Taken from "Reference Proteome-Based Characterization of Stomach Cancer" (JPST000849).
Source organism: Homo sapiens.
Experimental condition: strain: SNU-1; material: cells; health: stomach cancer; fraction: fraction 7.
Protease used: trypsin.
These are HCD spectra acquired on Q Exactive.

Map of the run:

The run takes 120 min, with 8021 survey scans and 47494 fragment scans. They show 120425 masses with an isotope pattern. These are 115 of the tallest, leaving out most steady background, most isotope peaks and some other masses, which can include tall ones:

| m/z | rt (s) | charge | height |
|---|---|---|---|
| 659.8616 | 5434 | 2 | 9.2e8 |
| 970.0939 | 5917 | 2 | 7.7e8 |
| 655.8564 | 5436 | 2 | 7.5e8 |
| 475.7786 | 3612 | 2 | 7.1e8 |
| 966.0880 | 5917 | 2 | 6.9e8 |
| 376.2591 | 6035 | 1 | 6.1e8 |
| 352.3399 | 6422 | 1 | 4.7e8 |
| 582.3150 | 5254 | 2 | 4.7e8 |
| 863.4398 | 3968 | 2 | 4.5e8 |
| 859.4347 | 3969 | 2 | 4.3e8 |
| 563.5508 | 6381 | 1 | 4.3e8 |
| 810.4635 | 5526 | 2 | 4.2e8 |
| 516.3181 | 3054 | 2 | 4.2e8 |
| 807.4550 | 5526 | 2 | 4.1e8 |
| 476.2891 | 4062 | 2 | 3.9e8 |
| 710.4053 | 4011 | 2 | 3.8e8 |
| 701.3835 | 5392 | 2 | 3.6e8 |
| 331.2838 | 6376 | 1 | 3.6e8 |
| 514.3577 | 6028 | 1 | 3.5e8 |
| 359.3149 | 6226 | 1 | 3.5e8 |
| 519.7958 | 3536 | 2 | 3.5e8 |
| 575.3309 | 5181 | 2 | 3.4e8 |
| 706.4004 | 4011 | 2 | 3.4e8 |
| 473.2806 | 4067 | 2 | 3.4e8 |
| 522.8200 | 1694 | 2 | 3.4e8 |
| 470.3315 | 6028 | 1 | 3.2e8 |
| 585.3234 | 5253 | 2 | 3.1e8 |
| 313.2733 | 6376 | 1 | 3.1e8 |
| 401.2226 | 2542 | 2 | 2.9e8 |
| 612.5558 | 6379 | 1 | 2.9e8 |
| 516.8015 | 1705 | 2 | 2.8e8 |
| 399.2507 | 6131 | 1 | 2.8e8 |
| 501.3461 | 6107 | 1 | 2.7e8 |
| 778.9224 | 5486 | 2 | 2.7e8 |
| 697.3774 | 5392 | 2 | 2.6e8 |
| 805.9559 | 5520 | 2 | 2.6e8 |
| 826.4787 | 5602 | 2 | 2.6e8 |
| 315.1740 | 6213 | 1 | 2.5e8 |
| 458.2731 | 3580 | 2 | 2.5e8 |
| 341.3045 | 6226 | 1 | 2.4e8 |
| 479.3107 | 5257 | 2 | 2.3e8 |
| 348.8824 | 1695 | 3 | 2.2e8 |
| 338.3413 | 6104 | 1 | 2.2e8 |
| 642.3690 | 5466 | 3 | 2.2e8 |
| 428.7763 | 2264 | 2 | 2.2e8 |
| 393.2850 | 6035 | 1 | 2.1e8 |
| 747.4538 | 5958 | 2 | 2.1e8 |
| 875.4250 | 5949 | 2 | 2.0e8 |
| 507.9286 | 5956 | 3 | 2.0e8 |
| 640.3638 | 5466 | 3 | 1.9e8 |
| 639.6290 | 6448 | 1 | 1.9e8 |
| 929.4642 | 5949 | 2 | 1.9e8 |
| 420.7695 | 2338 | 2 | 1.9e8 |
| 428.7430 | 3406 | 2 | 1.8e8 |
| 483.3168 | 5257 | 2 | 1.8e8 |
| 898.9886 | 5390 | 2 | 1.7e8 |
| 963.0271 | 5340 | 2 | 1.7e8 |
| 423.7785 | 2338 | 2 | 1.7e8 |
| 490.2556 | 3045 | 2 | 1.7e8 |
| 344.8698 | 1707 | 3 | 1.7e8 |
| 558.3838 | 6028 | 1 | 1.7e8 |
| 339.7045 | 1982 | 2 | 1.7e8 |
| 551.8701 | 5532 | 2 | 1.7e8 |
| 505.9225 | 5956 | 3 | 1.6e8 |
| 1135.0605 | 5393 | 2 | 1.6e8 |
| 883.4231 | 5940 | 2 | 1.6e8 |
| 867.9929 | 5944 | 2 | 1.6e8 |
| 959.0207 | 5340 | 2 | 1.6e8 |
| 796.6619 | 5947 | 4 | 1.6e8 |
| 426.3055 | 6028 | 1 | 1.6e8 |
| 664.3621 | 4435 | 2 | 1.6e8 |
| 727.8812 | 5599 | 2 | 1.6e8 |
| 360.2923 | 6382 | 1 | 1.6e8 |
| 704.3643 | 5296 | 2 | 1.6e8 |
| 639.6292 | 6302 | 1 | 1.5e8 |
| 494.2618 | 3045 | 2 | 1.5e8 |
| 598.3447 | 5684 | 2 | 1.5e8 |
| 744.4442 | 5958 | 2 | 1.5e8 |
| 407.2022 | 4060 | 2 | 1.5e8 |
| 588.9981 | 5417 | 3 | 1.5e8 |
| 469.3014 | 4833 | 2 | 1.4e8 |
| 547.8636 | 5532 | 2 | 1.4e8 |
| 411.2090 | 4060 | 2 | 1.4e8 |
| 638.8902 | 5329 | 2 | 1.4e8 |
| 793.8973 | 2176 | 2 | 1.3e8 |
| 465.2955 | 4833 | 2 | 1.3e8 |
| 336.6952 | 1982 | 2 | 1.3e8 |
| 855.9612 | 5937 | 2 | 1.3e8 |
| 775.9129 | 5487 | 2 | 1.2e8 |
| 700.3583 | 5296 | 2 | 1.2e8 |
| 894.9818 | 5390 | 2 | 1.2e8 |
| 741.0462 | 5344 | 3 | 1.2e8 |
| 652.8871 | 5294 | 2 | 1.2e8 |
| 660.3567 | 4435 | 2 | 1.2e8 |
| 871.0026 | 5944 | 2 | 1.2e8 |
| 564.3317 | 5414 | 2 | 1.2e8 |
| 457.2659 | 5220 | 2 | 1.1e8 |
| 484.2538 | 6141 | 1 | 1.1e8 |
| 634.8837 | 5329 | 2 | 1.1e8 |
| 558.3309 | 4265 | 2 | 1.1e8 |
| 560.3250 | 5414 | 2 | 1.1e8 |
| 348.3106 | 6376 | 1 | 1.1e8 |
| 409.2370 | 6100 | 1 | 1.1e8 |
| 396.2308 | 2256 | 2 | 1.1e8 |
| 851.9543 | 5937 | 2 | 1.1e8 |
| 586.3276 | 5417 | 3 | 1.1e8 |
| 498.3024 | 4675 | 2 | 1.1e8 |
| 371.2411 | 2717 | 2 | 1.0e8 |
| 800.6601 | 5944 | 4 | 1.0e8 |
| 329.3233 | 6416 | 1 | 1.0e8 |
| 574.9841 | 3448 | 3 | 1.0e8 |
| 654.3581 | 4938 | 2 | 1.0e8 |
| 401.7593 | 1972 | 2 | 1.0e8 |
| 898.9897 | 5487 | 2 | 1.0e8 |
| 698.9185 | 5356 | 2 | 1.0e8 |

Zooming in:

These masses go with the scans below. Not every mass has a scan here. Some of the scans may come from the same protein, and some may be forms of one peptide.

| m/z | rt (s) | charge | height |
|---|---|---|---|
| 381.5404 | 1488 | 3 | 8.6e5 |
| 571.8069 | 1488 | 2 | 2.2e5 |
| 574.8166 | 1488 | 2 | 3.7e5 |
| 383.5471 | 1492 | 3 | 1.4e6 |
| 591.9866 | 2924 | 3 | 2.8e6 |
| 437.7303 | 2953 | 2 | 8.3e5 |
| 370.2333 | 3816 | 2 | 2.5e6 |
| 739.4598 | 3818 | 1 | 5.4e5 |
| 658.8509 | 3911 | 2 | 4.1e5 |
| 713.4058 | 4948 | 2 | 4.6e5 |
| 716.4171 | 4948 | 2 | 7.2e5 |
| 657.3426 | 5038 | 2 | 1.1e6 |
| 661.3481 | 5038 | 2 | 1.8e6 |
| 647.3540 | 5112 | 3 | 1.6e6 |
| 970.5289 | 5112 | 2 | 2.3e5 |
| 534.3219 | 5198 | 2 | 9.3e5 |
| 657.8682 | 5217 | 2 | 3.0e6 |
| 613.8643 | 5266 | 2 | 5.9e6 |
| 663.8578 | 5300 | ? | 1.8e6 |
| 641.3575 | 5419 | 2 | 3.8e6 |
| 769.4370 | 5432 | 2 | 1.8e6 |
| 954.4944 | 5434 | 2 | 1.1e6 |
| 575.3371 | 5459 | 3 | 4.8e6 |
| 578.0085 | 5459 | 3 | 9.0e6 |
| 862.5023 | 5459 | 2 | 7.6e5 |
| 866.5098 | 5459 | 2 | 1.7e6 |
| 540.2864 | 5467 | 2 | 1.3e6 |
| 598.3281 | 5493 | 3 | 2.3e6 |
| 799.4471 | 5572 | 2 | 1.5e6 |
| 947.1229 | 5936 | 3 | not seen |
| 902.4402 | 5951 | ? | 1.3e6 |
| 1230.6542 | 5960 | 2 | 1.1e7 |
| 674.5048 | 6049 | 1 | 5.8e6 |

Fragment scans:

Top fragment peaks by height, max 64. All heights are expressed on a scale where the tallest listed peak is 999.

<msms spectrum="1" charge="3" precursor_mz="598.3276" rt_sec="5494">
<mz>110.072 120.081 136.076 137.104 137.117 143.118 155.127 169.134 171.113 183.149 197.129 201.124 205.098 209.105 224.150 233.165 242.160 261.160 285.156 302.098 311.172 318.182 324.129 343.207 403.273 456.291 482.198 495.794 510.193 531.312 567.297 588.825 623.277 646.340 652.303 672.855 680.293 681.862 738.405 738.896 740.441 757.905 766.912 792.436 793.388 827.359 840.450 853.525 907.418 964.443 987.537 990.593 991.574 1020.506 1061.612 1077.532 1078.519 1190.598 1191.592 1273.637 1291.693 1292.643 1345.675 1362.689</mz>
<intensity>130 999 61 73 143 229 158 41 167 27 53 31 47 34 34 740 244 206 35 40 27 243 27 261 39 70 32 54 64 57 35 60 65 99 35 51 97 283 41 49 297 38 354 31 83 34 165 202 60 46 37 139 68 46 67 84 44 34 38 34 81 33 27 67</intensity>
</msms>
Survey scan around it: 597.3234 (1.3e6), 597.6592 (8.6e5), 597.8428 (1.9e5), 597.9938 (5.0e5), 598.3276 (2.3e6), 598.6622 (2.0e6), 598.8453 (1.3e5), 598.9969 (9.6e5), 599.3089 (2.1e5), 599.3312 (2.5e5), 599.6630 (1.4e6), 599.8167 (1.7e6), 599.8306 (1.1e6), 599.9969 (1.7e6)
Candidate peptides:
#1 IFGIADDAHIGNLLTSK(+8) (99%)
Source protein: Protein C-mannosyl-transferase DPY19L1 (DPY19L1, Q2PZI1)
Matched peaks:
110.072 imm H
120.081 imm F
137.117 y1-H2O
143.118 GI-CO internal
155.127 y1
171.113 GI internal
205.098 FG internal
209.105 AH internal
224.150 y2-H2O
233.165 a2
242.160 y2
261.160 b2
285.156 IGN internal
302.098 ADD internal
318.182 b3
324.129 DAH internal
343.207 y3
456.291 y4
495.794 y9^2
531.312 y10^2
588.825 y11^2
646.340 y12^2
672.855 y13-H2O^2
681.862 y13^2
738.405 y14^2
740.441 y7
757.905 y15-H2O^2
766.912 y15^2
840.450 y16^2
853.525 y8
990.593 y9
1061.612 y10
1291.693 y12
1345.675 y13-NH3

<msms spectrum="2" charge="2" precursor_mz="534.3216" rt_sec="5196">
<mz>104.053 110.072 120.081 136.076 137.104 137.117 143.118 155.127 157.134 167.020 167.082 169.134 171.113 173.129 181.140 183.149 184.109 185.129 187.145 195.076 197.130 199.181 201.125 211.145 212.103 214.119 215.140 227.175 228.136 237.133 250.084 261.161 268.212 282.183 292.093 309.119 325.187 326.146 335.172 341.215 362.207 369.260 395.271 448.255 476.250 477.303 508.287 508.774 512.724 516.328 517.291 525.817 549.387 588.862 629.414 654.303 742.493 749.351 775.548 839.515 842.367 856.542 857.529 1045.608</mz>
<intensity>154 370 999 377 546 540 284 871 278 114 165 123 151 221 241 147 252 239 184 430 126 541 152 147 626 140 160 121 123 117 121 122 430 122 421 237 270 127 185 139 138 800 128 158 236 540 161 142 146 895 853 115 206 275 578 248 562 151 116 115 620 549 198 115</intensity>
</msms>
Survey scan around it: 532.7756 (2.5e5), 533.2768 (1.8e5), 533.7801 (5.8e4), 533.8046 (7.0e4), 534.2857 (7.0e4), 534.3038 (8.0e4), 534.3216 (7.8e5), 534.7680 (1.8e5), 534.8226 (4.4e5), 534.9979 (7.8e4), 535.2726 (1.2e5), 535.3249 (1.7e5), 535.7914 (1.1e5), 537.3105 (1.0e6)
Candidate peptides:
#1 NPNLLFTLK(+8) (99%)
Source protein: Ran-binding protein 9 (RANBP9, Q96S59)
Matched peaks:
120.081 imm F
137.117 y1-H2O
155.127 y1
184.109 a2
187.145 TL-CO internal
195.076 b2-NH3
197.130 TL-H2O internal
199.181 LL-CO internal
212.103 b2
215.140 TL internal
227.175 LL internal
228.136 NL internal
261.161 LF internal
268.212 y2
309.119 b3-NH3
325.187 PNL internal
326.146 b3
362.207 LFT internal
369.260 y3
477.303 y8^2
516.328 y4
629.414 y5
742.493 y6
839.515 y7-NH3
856.542 y7

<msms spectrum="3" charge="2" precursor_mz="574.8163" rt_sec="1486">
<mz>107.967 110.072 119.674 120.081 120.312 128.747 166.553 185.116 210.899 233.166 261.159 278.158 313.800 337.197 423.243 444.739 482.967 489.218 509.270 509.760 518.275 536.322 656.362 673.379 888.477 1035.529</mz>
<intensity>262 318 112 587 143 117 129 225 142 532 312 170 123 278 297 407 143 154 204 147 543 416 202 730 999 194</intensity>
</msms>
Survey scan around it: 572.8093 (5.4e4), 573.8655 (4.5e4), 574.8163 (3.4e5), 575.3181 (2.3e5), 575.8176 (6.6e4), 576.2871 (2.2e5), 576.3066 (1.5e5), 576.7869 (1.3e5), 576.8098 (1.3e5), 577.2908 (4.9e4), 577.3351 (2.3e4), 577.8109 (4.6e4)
Candidate peptides:
#1 IFSQHLQNR(+6) (99%)
Source protein: Presequence protease, mitochondrial (PITRM1, Q5JRX3)
Matched peaks:
110.072 imm H
120.081 imm F
233.166 a2
261.159 b2
278.158 y2-NH3
337.197 y5^2
423.243 y3
444.739 y7^2
509.270 y8-H2O^2
509.760 y8-NH3^2
518.275 y8^2
536.322 y4
656.362 y5-NH3
673.379 y5
888.477 y7
1035.529 y8

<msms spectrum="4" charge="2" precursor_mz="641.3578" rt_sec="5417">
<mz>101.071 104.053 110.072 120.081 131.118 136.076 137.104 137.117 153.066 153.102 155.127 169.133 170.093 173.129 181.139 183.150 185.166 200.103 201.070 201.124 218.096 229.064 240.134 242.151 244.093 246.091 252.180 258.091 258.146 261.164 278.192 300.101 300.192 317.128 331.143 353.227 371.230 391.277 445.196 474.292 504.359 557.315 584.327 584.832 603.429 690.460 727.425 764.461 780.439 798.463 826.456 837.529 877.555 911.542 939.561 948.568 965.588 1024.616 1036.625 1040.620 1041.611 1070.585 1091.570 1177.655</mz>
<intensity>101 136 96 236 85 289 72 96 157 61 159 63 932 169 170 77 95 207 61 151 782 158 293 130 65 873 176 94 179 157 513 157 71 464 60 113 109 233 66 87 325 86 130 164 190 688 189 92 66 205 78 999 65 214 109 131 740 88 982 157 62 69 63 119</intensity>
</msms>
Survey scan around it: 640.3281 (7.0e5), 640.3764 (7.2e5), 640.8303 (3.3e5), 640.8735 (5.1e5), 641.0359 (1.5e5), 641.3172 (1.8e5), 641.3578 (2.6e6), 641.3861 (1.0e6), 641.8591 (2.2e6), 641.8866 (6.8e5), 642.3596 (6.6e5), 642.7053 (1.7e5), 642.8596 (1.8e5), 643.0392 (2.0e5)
Candidate peptides:
#1 NMAQFSVLLPR(+6) (99%)
Source protein: S-methyl-5'-thioadenosine phosphorylase (MTAP, Q13126)
Matched peaks:
101.071 imm Q
104.053 imm M
120.081 imm F
181.139 y1
200.103 AQ internal
218.096 a2
229.064 b2-NH3
246.091 b2
261.164 y2-NH3
278.192 y2
300.101 b3-NH3
300.192 SVL internal
317.128 b3
331.143 MAQ internal
391.277 y3
474.292 y8-H2O^2
504.359 y4
603.429 y5
690.460 y6
837.529 y7
948.568 y8-NH3
965.588 y8
1036.625 y9

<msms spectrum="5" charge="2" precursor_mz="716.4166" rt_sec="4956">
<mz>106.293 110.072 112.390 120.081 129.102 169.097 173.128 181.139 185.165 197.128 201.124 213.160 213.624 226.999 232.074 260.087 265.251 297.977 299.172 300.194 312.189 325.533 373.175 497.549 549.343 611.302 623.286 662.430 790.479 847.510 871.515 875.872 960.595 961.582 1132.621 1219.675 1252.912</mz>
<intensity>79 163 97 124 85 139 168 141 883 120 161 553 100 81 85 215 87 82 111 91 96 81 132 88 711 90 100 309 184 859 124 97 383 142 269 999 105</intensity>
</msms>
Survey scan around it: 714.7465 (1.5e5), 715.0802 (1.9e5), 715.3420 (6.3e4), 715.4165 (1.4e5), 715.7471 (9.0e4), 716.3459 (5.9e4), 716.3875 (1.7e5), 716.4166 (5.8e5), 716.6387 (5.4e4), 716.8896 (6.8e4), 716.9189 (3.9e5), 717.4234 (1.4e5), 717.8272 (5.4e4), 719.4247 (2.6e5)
Candidate peptides:
#1 VLSGDLGQLPTGIR(+6) (99%)
Source protein: Phosphoenolpyruvate carboxykinase [GTP], mitochondrial (PCK2, Q16822)
Matched peaks:
173.128 LS-CO internal
181.139 y1
185.165 a2
201.124 LS internal
213.160 b2
260.087 SGD internal
299.172 LGQ internal
300.194 b3
373.175 LSGD internal
549.343 y5
662.430 y6
847.510 y8
960.595 y9
1219.675 y12

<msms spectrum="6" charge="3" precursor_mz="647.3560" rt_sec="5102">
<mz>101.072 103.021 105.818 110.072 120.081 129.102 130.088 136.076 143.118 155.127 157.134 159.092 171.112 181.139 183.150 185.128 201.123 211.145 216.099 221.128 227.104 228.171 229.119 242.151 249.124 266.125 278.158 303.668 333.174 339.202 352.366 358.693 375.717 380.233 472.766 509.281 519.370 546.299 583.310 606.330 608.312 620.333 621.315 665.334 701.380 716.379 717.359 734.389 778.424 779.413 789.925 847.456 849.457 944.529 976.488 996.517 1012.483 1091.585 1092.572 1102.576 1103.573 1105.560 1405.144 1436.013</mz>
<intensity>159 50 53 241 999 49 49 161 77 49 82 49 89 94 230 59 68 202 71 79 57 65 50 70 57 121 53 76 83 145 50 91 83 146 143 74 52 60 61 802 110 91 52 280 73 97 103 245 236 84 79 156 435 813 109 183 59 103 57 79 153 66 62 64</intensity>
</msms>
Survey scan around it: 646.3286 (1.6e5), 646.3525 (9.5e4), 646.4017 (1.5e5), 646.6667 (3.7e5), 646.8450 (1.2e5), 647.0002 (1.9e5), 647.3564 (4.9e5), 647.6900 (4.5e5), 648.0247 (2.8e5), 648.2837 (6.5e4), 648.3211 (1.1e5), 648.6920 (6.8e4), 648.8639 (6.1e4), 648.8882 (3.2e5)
Candidate peptides:
#1 HQTLQGLAFPLQPEAQR(+6) (99%)
Source protein: Twinfilin-2 (TWF2, Q6IBS0)
Matched peaks:
101.072 imm Q
110.072 imm H
120.081 imm F
143.118 GL-CO internal
157.134 LA-CO internal
171.112 GL internal
181.139 y1
183.150 PL-CO internal
185.128 LA internal
211.145 PL internal
227.104 PE internal
242.151 LQ internal
266.125 b2
303.668 y5^2
333.174 b6^2
339.202 PLQ internal
358.693 y6-H2O^2
380.233 y3
472.766 y8^2
509.281 y4
546.299 y9^2
606.330 y5
608.312 b5
665.334 b6
716.379 b13^2
717.359 y6-NH3
734.389 y6
778.424 b7
847.456 y7
849.457 b8
944.529 y8
996.517 b9
1091.585 y9

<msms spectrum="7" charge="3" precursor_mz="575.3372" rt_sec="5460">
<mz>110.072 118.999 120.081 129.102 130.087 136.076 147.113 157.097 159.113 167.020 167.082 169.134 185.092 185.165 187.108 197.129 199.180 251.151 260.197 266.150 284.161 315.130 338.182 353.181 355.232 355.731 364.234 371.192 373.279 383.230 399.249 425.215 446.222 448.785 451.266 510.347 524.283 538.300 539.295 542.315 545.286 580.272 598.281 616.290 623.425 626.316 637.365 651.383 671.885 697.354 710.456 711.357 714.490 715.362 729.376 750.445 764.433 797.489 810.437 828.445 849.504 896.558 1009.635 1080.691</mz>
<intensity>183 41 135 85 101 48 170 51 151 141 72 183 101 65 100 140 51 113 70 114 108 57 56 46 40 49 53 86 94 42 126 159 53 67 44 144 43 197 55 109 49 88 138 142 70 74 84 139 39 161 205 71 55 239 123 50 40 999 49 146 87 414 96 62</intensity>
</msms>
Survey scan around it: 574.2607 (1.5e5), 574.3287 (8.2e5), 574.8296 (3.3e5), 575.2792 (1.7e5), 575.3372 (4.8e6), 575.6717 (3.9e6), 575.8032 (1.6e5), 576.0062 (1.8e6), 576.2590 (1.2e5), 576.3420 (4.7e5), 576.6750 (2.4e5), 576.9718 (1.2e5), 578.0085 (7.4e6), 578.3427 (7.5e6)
Candidate peptides:
#1 VPSVSSSALVSSLHLLK (98%)
Source protein: Coatomer subunit gamma-1 (COPG1, Q9Y678)
Matched peaks:
110.072 imm H
129.102 y1-H2O
130.087 y1-NH3
147.113 y1
157.097 PS-CO internal
159.113 SV-CO internal
167.082 PS-H2O internal
169.134 a2
185.092 PS internal
187.108 SV internal
197.129 b2
251.151 LH internal
260.197 y2
266.150 b3-H2O
284.161 b3
338.182 SLH internal
355.232 a4
355.731 y6^2
364.234 LHL internal
371.192 PSVS internal
373.279 y3
383.230 b4
399.249 y7^2
425.215 SSLH internal
448.785 y8^2
451.266 SLHL internal
510.347 y4
542.315 y16^3
623.425 y5
626.316 b7-H2O
697.354 b8-H2O
710.456 y6
715.362 b8
764.433 y15^2
797.489 y7
810.437 b9-H2O
828.445 b9
896.558 y8
1009.635 y9
1080.691 y10

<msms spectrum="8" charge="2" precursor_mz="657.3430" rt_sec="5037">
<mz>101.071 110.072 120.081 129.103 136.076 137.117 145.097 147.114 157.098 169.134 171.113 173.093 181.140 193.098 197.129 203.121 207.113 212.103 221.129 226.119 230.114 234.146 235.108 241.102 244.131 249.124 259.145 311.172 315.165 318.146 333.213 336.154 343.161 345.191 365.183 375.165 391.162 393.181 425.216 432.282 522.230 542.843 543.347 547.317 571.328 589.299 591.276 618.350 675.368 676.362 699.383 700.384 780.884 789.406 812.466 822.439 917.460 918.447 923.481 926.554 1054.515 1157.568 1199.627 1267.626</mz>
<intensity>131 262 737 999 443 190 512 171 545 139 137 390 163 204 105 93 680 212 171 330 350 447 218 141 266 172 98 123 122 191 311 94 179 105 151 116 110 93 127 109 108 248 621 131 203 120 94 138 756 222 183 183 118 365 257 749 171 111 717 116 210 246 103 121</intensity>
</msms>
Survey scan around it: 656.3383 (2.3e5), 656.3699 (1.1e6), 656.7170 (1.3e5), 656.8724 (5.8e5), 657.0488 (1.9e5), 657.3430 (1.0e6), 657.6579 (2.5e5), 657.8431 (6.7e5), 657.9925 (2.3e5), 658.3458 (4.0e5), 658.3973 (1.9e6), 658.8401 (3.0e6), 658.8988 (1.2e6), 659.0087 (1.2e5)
Candidate peptides:
#1 GVSFTFGADVVSK (99%)
Source protein: Serine/threonine-protein phosphatase PP1-beta catalytic subunit (PPP1CB, P62140)
Matched peaks:
120.081 imm F
129.103 a2
147.114 y1
157.098 b2
207.113 SF-CO internal
221.129 FT-CO internal
226.119 b3-H2O
234.146 y2
235.108 SF internal
244.131 b3
249.124 FT internal
318.146 SFT-H2O internal
333.213 y3
336.154 SFT internal
343.161 GADV internal
391.162 FGAD internal
432.282 y4
547.317 y5
618.350 y6
675.368 y7
822.439 y8
923.481 y9

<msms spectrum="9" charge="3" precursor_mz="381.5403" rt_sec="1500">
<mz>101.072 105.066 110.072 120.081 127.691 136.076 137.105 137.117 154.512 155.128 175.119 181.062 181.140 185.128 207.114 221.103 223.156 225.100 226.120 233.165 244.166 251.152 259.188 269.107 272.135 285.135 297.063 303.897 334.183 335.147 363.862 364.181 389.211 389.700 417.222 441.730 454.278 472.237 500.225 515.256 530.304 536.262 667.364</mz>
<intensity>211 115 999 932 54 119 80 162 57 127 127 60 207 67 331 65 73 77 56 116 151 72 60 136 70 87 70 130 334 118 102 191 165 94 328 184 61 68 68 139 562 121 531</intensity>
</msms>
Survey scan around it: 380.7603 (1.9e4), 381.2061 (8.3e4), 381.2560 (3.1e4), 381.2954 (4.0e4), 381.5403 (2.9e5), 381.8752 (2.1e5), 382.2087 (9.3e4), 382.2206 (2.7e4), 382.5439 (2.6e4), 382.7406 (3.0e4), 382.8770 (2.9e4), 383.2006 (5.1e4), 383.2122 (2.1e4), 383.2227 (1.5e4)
Compared with scan 3, this peptide measures about 6.02 Da lighter. Moved by the same mass, divided by the ion's charge: scan 3's y3 to 417.222, y4 to 530.304, y5 to 667.364, y5^2 to 334.183, y7^2 to 441.730.
Candidate peptides:
#1 IFSQHLQNR (99%)
Source protein: Presequence protease, mitochondrial (PITRM1, Q5JRX3)
Matched peaks:
101.072 imm Q
110.072 imm H
120.081 imm F
175.119 y1
223.156 HL-CO internal
233.165 a2
251.152 HL internal
272.135 y2-NH3
334.183 y5^2
389.700 y6-NH3^2
417.222 y3
441.730 y7^2
500.225 FSQH internal
515.256 y8^2
530.304 y4
667.364 y5

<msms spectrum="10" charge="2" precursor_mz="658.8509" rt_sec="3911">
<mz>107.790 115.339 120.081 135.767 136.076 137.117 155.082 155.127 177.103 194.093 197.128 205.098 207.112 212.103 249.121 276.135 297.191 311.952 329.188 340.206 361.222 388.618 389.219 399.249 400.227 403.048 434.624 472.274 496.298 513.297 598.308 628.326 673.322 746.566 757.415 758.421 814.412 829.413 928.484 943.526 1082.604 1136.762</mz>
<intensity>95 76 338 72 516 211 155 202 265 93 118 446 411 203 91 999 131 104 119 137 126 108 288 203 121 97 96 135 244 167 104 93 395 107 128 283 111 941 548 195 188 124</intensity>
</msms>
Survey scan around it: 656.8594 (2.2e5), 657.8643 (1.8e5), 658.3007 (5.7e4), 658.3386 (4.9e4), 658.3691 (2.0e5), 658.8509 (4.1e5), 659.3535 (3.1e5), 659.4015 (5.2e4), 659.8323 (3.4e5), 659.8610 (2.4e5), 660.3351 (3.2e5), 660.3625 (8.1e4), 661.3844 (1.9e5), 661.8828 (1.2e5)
Candidate peptides:
#1 GFALVGVGSEASSK(+8) (99%)
Source protein: Cleavage and polyadenylation specificity factor subunit 6 (CPSF6, Q16630)
Matched peaks:
120.081 imm F
137.117 y1-H2O
155.127 y1
177.103 a2
205.098 b2
276.135 b3
329.188 y3
361.222 a4
389.219 b4
400.227 y4
673.322 y7
829.413 y9
928.484 y10

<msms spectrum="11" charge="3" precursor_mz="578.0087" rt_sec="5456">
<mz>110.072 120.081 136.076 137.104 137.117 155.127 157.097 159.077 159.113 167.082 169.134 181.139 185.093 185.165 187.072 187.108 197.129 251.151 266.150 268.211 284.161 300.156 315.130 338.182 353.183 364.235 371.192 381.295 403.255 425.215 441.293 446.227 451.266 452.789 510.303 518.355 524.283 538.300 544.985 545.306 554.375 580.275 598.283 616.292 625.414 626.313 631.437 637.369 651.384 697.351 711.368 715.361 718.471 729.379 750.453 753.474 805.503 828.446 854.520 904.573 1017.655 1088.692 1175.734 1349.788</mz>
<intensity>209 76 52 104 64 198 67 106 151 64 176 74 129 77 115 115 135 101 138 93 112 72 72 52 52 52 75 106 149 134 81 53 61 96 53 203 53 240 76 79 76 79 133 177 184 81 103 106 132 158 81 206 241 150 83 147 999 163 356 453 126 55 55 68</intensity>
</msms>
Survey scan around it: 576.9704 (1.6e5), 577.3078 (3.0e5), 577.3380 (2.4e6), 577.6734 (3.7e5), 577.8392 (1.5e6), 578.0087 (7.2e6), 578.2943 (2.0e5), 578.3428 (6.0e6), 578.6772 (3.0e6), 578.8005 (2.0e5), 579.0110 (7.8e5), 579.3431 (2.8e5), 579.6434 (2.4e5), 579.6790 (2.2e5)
Against scan 7, the neutral mass is about 8.01 Da heavier. Recurring here: that scan's b2, b3, b8 and b9. Shifted by that mass: scan 7's y1 to 155.127, y2 to 268.211, y3 to 381.295, y4 to 518.355, y5 to 631.437.
Candidate peptides:
#1 VPSVSSSALVSSLHLLK(+8) (99%)
Source protein: Coatomer subunit gamma-1 (COPG1, Q9Y678)
Matched peaks:
110.072 imm H
137.117 y1-H2O
155.127 y1
157.097 PS-CO internal
159.077 SA internal
159.113 SV-CO internal
167.082 PS-H2O internal
169.134 a2
185.093 PS internal
187.108 SV internal
197.129 b2
251.151 LH internal
266.150 b3-H2O
268.211 y2
284.161 b3
338.182 SLH internal
364.235 LHL internal
371.192 PSVS internal
381.295 y3
403.255 y7^2
425.215 SSLH internal
451.266 SLHL internal
452.789 y8^2
518.355 y4
544.985 y16^3
626.313 b7-H2O
631.437 y5
697.351 b8-H2O
715.361 b8
718.471 y6
805.503 y7
828.446 b9
904.573 y8
1017.655 y9
1088.692 y10
1175.734 y11
1349.788 y13

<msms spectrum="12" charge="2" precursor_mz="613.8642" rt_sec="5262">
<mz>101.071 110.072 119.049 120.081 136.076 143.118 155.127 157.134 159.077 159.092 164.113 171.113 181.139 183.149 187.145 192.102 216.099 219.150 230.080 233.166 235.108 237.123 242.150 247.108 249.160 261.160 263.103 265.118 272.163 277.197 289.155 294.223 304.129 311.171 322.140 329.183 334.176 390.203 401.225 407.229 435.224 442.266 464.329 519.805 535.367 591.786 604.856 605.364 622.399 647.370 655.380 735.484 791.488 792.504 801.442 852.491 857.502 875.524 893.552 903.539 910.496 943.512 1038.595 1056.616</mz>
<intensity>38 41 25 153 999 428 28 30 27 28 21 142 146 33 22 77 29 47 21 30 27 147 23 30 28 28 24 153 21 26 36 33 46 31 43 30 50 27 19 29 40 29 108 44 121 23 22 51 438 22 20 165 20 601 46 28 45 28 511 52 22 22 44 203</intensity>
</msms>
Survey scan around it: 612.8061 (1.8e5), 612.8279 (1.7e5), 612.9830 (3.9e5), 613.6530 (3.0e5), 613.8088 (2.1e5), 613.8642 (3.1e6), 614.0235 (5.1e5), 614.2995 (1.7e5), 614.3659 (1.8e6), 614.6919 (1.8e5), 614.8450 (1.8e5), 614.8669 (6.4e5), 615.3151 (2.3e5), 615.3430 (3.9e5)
Candidate peptides:
#1 GIYTGLSAGLLR(+6) (99%)
Source protein: Mitochondrial 2-oxoglutarate/malate carrier protein (SLC25A11, Q02978)
Matched peaks:
136.076 imm Y
143.118 a2
159.077 TG internal
164.113 y1-NH3
171.113 b2
181.139 y1
216.099 SAG internal
237.123 YT-CO internal
242.150 AGL internal
247.108 YT-H2O internal
265.118 YT internal
272.163 TGL internal
277.197 y2-NH3
294.223 y2
304.129 YTG-H2O internal
322.140 YTG internal
329.183 GLSA internal
334.176 b3
407.229 a4
435.224 b4
464.329 y4
519.805 y10-H2O^2
535.367 y5
604.856 parent-H2O^2
622.399 y6
735.484 y7
792.504 y8
893.552 y9
1056.616 y10

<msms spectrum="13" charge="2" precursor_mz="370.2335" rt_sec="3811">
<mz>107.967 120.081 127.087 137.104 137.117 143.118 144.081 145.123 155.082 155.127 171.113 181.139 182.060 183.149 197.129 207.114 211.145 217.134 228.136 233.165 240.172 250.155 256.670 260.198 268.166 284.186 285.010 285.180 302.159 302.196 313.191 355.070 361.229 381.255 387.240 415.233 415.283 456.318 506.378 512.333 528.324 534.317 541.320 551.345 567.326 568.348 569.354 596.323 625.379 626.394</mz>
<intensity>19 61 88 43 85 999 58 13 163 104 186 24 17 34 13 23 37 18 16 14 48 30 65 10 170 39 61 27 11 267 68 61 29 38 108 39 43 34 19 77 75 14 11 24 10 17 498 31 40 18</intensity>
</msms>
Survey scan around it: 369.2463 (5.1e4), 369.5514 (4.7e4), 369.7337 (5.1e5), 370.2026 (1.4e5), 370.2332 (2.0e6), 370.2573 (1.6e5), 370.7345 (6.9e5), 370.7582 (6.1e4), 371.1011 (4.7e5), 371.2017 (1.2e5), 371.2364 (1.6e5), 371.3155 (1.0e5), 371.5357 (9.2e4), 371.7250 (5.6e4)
Candidate peptides:
#1 GLGPLFK(+8) (99%)
Source protein: Coatomer subunit gamma-1 (COPG1, Q9Y678)
Matched peaks:
120.081 imm F
127.087 GP-CO internal
137.117 y1-H2O
143.118 a2
155.082 GP internal
155.127 y1
171.113 b2
183.149 PL-CO internal
211.145 PL internal
228.136 b3
256.670 y4^2
268.166 LGP internal
284.186 y2-H2O
285.180 y5^2
302.196 y2
361.229 parent-H2O^2
415.233 GPLF internal
415.283 y3
512.333 y4
567.326 b6-H2O
569.354 y5

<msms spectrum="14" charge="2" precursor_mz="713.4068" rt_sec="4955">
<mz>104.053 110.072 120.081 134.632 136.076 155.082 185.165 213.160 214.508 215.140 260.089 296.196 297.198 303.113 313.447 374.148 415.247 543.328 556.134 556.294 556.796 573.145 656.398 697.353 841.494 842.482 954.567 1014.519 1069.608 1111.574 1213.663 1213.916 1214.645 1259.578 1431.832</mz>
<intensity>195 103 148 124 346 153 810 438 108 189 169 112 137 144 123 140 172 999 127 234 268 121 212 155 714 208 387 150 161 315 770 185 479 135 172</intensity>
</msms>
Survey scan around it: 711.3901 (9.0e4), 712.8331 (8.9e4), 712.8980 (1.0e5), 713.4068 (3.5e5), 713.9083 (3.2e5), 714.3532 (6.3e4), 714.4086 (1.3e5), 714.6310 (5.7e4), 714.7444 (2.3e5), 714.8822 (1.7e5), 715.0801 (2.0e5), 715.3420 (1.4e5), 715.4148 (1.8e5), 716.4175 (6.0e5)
Against scan 5, the neutral mass is about 6.02 Da lighter. Recurring here: that scan's b2. Moved by the same mass: that scan's y5 to 543.328, y8 to 841.494, y9 to 954.567, y12 to 1213.663.
Candidate peptides:
#1 VLSGDLGQLPTGIR (90%)
Source protein: Phosphoenolpyruvate carboxykinase [GTP], mitochondrial (PCK2, Q16822)
Matched peaks:
185.165 a2
213.160 b2
260.089 SGD internal
543.328 y5
841.494 y8
954.567 y9
1069.608 y10
1213.663 y12

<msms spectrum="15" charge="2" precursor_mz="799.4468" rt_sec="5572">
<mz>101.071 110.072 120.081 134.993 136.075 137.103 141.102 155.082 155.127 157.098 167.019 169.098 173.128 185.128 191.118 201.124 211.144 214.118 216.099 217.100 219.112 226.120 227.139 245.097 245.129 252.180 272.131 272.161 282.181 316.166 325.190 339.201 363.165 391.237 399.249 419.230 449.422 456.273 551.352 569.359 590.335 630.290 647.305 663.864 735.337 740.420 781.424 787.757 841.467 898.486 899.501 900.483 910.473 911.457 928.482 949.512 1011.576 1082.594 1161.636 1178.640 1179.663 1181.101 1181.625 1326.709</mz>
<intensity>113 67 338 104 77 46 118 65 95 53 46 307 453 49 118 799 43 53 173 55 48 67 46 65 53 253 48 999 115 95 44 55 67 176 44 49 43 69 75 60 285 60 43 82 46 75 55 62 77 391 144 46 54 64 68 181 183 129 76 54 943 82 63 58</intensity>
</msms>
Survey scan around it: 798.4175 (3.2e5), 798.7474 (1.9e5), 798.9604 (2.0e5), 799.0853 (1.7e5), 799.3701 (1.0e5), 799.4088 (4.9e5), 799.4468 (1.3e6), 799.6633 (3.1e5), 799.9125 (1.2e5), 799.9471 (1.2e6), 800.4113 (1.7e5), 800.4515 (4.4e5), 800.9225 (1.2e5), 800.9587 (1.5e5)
Candidate peptides:
#1 SIAFPAIGTGNLGFPK(+8) (99%)
Source protein: Protein mono-ADP-ribosyltransferase PARP14 (PARP14, Q460N5)
Matched peaks:
120.081 imm F
141.102 PA-CO internal
155.127 y1
169.098 PA internal
173.128 a2
185.128 IA internal
191.118 AF-CO internal
201.124 b2
216.099 GTG internal
219.112 AF internal
245.129 FP internal
252.180 y2
272.161 b3
282.181 PAI internal
316.166 AFP internal
339.201 PAIG internal
391.237 a4
399.249 y3
419.230 b4
456.273 y4
569.359 y5
590.335 y12^2
663.864 y13^2
740.420 y7
841.467 y8
898.486 y9
1011.576 y10
1179.663 y12
1181.625 b13-H2O

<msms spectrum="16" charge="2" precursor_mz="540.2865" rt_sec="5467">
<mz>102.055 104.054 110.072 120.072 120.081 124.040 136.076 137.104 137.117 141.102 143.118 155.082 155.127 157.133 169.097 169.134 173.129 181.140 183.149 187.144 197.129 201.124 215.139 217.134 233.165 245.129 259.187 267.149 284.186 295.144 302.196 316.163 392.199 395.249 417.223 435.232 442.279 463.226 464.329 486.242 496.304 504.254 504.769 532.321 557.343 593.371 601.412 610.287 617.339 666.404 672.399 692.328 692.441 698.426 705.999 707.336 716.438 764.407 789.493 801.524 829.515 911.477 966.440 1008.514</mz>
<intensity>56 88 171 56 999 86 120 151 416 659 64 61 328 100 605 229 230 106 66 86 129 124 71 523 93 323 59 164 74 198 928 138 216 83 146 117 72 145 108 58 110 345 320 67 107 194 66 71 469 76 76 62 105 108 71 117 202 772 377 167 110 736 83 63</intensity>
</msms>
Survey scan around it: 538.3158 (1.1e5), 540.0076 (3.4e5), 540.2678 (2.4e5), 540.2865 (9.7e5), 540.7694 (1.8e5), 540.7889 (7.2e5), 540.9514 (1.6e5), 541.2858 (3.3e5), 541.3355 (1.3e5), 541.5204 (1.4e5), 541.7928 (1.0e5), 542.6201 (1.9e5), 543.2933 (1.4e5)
Candidate peptides:
#1 APFFLSDFK(+8) (99%)
Source protein: Sodium bicarbonate cotransporter 3 (SLC4A7, Q9Y6M7)
Matched peaks:
120.081 imm F
137.117 y1-H2O
141.102 a2
155.127 y1
169.097 b2
173.129 LS-CO internal
201.124 LS internal
217.134 PF-CO internal
245.129 PF internal
267.149 FF-CO internal
284.186 y2-H2O
295.144 FF internal
302.196 y2
316.163 b3
392.199 PFF internal
417.223 y3
486.242 y4-H2O
504.254 y4
504.769 y8^2
617.339 y5
707.336 PFFLSD internal
764.407 y6
911.477 y7

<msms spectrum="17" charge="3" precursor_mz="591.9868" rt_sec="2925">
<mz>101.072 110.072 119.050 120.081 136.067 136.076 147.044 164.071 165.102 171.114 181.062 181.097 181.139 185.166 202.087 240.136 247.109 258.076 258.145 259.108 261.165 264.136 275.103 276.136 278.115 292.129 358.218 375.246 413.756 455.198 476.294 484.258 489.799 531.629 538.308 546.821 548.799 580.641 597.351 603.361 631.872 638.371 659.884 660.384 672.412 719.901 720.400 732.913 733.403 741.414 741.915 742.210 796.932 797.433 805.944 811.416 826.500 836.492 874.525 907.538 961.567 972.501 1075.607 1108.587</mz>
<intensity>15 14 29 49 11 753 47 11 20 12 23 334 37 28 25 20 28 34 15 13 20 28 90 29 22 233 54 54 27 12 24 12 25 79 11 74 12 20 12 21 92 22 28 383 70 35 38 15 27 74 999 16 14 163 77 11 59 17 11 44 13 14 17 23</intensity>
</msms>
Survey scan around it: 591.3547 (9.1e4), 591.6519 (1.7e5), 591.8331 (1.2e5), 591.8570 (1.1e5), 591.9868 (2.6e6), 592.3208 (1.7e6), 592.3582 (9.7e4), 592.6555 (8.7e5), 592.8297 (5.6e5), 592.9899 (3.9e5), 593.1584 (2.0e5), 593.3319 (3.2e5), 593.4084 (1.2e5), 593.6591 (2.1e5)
Candidate peptides:
#1 YQYGGLNSGR(+6)PVTPPR(+6) (99%)
Source protein: Serine/threonine-protein phosphatase PP1-beta catalytic subunit (PPP1CB, P62140)
Matched peaks:
101.072 imm Q
136.076 imm Y
171.114 GL internal
181.139 y1
261.165 y2-NH3
264.136 a2
275.103 b2-NH3
278.115 YGG internal
292.129 b2
358.218 y3-NH3
375.246 y3
455.198 b3
476.294 y4
489.799 y9^2
538.308 y10-NH3^2
546.821 y10^2
603.361 y11^2
631.872 y12^2
660.384 y13^2
672.412 y6
732.913 y14-H2O^2
733.403 y14-NH3^2
741.915 y14^2
796.932 y15-H2O^2
797.433 y15-NH3^2
805.944 y15^2
874.525 y8-NH3
961.567 y9-NH3
1075.607 y10-NH3

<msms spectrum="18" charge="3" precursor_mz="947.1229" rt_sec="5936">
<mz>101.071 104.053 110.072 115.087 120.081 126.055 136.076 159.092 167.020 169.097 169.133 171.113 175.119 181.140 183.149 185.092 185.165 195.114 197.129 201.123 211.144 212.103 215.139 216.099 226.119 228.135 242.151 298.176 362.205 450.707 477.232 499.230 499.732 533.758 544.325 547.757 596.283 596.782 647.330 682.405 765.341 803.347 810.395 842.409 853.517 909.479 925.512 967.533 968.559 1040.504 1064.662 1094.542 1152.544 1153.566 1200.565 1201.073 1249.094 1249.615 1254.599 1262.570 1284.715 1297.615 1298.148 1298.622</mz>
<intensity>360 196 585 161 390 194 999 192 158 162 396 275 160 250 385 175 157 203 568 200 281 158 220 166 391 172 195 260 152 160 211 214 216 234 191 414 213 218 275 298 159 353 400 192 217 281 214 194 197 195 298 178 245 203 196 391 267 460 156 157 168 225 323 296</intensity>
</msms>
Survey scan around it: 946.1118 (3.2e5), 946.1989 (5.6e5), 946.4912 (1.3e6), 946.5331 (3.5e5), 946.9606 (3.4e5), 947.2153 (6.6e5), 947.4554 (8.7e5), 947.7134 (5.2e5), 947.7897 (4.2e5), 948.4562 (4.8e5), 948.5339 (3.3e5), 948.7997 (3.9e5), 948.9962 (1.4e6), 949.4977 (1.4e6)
Candidate peptides: unknown

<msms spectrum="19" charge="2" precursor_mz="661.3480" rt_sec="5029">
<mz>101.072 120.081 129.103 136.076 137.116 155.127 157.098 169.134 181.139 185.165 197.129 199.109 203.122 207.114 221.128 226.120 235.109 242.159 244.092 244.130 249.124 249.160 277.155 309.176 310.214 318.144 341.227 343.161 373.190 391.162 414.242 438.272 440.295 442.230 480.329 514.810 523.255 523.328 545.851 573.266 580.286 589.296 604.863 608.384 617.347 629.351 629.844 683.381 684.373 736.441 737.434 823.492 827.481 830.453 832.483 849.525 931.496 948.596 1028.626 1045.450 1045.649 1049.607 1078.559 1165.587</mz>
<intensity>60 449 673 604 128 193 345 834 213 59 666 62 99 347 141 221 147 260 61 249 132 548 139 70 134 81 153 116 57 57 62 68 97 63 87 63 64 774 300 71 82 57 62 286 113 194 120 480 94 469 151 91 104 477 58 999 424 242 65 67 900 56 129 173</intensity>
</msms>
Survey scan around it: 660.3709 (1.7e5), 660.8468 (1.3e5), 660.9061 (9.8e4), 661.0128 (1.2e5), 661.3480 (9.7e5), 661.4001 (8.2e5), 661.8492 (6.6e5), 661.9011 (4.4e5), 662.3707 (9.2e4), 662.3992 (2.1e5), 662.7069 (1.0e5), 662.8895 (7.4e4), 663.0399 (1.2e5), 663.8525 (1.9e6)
Against scan 8, this peptide measures about 8.01 Da heavier. The peaks in common include that scan's b2 and b3. Moved by the same mass: scan 8's y1 to 155.127, y2 to 242.159, y3 to 341.227, y4 to 440.295, y7 to 683.381.
Candidate peptides:
#1 GVSFTFGADVVSK(+8) (99%)
Source protein: Serine/threonine-protein phosphatase PP1-beta catalytic subunit (PPP1CB, P62140)
Matched peaks:
120.081 imm F
129.103 a2
137.116 y1-H2O
155.127 y1
157.098 b2
226.120 b3-H2O
242.159 y2
244.092 GAD internal
244.130 b3
341.227 y3
343.161 GADV internal
373.190 b4-H2O
391.162 FGAD internal
440.295 y4
683.381 y7
830.453 y8
931.496 y9
1078.559 y10
1165.587 y11

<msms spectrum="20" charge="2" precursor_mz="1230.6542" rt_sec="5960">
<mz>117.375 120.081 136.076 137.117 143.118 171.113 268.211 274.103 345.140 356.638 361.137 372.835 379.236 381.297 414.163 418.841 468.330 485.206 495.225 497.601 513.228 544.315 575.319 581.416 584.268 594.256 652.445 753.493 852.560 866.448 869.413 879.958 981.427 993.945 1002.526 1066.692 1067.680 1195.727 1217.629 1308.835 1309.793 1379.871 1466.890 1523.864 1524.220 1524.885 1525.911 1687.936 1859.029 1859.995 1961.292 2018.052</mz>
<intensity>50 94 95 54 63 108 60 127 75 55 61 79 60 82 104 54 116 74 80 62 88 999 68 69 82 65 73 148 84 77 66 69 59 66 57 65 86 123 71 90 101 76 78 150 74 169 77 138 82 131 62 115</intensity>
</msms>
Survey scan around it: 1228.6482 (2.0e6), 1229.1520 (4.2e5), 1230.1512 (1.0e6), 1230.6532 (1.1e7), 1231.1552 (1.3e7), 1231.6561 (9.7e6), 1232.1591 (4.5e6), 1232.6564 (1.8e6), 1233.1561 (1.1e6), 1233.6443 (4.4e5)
Candidate peptides:
#1 AVSDASAGDYGSAIETLVTAISLIK(+8) (99%)
Source protein: Cleavage and polyadenylation specificity factor subunit 6 (CPSF6, Q16630)
Matched peaks:
136.076 imm Y
137.117 y1-H2O
143.118 a2
171.113 b2
268.211 y2
274.103 SDA internal
345.140 DASA internal
361.137 SDAS internal
381.297 y3
468.330 y4
513.228 b6-H2O
581.416 y5
584.268 b7-H2O
652.445 y6
753.493 y7
852.560 y8
1066.692 y10
1195.727 y11
1308.835 y12
1379.871 y13
1466.890 y14
1859.029 y18

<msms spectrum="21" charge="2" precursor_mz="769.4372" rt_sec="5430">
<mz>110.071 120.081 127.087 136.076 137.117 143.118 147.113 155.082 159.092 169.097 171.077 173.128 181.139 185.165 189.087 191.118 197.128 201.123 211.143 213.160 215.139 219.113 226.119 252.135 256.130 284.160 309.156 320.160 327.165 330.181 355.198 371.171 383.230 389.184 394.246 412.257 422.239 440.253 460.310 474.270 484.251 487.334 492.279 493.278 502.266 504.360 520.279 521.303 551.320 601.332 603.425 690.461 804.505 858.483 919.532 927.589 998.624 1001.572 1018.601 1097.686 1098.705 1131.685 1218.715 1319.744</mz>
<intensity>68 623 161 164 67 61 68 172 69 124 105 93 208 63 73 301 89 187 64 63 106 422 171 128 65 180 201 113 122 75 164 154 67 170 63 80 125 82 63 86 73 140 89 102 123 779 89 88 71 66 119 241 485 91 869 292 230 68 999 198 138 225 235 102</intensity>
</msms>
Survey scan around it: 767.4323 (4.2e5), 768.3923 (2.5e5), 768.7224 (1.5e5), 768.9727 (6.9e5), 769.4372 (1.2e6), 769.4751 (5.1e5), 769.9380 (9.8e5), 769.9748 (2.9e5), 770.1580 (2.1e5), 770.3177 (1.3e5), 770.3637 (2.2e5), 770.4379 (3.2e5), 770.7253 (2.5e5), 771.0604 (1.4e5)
Candidate peptides:
#1 FATSLVDNSVPLLR(+6) (99%)
Source protein: E3 ubiquitin-protein ligase RNF213 (RNF213, Q63HN8)
Matched peaks:
120.081 imm F
171.077 TS-H2O internal
173.128 SL-CO internal
181.139 y1
185.165 LV-CO internal
189.087 TS internal
191.118 a2
197.128 VP internal
201.123 SL internal
211.143 PL internal
213.160 LV internal
219.113 b2
284.160 SVP internal
320.160 b3
389.184 b4-H2O
394.246 y7-NH3^2
487.334 y4-NH3
492.279 a5
502.266 b5-H2O
504.360 y4
520.279 b5
601.332 b6-H2O
603.425 y5
690.461 y6
804.505 y7
919.532 y8
1001.572 y9-NH3
1018.601 y9
1131.685 y10
1218.715 y11

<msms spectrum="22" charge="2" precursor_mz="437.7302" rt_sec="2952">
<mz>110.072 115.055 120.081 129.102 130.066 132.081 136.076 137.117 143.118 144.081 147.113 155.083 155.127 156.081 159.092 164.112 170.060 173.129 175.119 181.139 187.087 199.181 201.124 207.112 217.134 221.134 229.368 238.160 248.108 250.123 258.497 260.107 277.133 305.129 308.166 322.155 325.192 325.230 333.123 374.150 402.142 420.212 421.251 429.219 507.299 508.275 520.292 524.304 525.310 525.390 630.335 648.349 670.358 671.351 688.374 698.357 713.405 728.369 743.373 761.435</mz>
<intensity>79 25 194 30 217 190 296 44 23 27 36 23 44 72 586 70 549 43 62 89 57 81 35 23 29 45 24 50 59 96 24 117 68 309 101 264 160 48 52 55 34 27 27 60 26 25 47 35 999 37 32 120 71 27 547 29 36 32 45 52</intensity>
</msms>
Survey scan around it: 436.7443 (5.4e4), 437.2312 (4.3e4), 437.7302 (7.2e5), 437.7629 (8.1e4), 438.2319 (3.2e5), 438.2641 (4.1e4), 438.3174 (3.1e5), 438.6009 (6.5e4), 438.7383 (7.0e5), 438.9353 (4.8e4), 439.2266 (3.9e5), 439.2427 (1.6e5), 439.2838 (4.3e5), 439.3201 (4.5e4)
Candidate peptides:
#1 WYSLSGR(+6) (99%)
Source protein: Toll-interacting protein (TOLLIP, Q9H0E2)
Matched peaks:
136.076 imm Y
159.092 imm W
164.112 y1-NH3
173.129 SL-CO internal
181.139 y1
201.124 SL internal
221.134 y2-NH3
238.160 y2
308.166 y3-NH3
322.155 a2
325.192 y3
421.251 y4-NH3
429.219 parent-NH3^2
507.299 y5-H2O
525.310 y5
670.358 y6-H2O
671.351 y6-NH3
688.374 y6

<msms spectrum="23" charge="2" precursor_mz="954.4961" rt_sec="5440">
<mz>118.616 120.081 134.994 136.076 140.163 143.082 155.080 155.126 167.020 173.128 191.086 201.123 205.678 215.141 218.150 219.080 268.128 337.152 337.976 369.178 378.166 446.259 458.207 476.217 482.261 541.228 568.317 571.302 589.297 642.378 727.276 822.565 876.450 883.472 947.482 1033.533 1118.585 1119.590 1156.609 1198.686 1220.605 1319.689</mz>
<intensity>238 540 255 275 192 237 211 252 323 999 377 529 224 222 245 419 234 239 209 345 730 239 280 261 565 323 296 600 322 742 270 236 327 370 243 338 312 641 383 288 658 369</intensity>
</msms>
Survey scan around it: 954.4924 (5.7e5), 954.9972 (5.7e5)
Candidate peptides:
#1 SMISGLVTTAASM(ox)PVDIAK (99%)
Source protein: Mitochondrial 2-oxoglutarate/malate carrier protein (SLC25A11, Q02978)
Matched peaks:
143.082 AA internal
191.086 a2
201.123 y2-NH3
218.150 y2
219.080 b2
446.259 y4
458.207 b5-H2O
476.217 b5
571.302 b6-H2O
589.297 b6
642.378 y6
876.450 y8
947.482 y9
1119.590 b12
1220.605 y12
1319.689 y13

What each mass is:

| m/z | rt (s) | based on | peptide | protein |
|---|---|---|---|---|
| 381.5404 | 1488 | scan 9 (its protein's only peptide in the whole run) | IFSQHLQNR | PITRM1 (rests on one peptide) |
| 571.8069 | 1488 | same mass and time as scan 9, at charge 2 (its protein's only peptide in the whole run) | IFSQHLQNR | PITRM1 (rests on one peptide) |
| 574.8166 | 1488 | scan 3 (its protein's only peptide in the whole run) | IFSQHLQNR(+6) | PITRM1 (rests on one peptide) |
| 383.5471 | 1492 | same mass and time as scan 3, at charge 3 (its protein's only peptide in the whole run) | IFSQHLQNR(+6) | PITRM1 (rests on one peptide) |
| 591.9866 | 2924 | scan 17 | YQYGGLNSGR(+6)PVTPPR(+6) | PPP1CB |
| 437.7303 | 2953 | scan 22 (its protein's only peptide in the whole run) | WYSLSGR(+6) | TOLLIP (rests on one peptide) |
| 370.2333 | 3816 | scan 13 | GLGPLFK(+8) | COPG1 |
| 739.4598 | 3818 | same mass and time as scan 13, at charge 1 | GLGPLFK(+8) | COPG1 |
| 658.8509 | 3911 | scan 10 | GFALVGVGSEASSK(+8) | CPSF6 |
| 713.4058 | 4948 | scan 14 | VLSGDLGQLPTGIR | PCK2 |
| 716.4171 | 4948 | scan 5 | VLSGDLGQLPTGIR(+6) | PCK2 |
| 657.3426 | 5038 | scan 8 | GVSFTFGADVVSK | PPP1CB |
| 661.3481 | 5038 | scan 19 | GVSFTFGADVVSK(+8) | PPP1CB |
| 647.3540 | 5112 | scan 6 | HQTLQGLAFPLQPEAQR(+6) | TWF2 |
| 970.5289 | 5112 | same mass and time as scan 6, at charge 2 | HQTLQGLAFPLQPEAQR(+6) | TWF2 |
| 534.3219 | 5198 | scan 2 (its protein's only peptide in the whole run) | NPNLLFTLK(+8) | RANBP9 (rests on one peptide) |
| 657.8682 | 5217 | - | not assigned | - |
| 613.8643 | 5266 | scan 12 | GIYTGLSAGLLR(+6) | SLC25A11 |
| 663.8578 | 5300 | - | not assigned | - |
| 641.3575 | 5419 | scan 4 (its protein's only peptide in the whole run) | NMAQFSVLLPR(+6) | MTAP (rests on one peptide) |
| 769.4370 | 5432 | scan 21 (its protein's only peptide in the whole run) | FATSLVDNSVPLLR(+6) | RNF213 (rests on one peptide) |
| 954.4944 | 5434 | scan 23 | SMISGLVTTAASM(ox)PVDIAK | SLC25A11 |
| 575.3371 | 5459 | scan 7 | VPSVSSSALVSSLHLLK | COPG1 |
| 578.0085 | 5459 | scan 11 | VPSVSSSALVSSLHLLK(+8) | COPG1 |
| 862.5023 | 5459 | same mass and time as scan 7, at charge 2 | VPSVSSSALVSSLHLLK | COPG1 |
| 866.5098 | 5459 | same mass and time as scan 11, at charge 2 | VPSVSSSALVSSLHLLK(+8) | COPG1 |
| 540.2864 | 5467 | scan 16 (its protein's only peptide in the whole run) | APFFLSDFK(+8) | SLC4A7 (rests on one peptide) |
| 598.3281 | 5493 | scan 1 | IFGIADDAHIGNLLTSK(+8) | DPY19L1 |
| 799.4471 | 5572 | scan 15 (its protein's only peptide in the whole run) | SIAFPAIGTGNLGFPK(+8) | PARP14 (rests on one peptide) |
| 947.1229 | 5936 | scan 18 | not assigned | - |
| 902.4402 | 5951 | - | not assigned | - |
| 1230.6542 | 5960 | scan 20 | AVSDASAGDYGSAIETLVTAISLIK(+8) | CPSF6 |
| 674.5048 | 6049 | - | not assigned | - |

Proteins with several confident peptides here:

- Scans 7, 11 and 13: 2 peptides of Coatomer subunit gamma-1 (COPG1, Q9Y678). These scans cover residues 152-168 and 625-631 of its 874 residues.
- Scans 8, 17 and 19: 2 peptides of Serine/threonine-protein phosphatase PP1-beta catalytic subunit (PPP1CB, P62140). These scans cover residues 221-233 and 304-319 of its 327 residues.
- Scans 10 and 20: 2 peptides of Cleavage and polyadenylation specificity factor subunit 6 (CPSF6, Q16630). These scans cover residues 125-138 and 432-456 of its 551 residues.
- Scans 12 and 23: 2 peptides of Mitochondrial 2-oxoglutarate/malate carrier protein (SLC25A11, Q02978). These scans cover residues 79-90 and 226-244 of its 314 residues.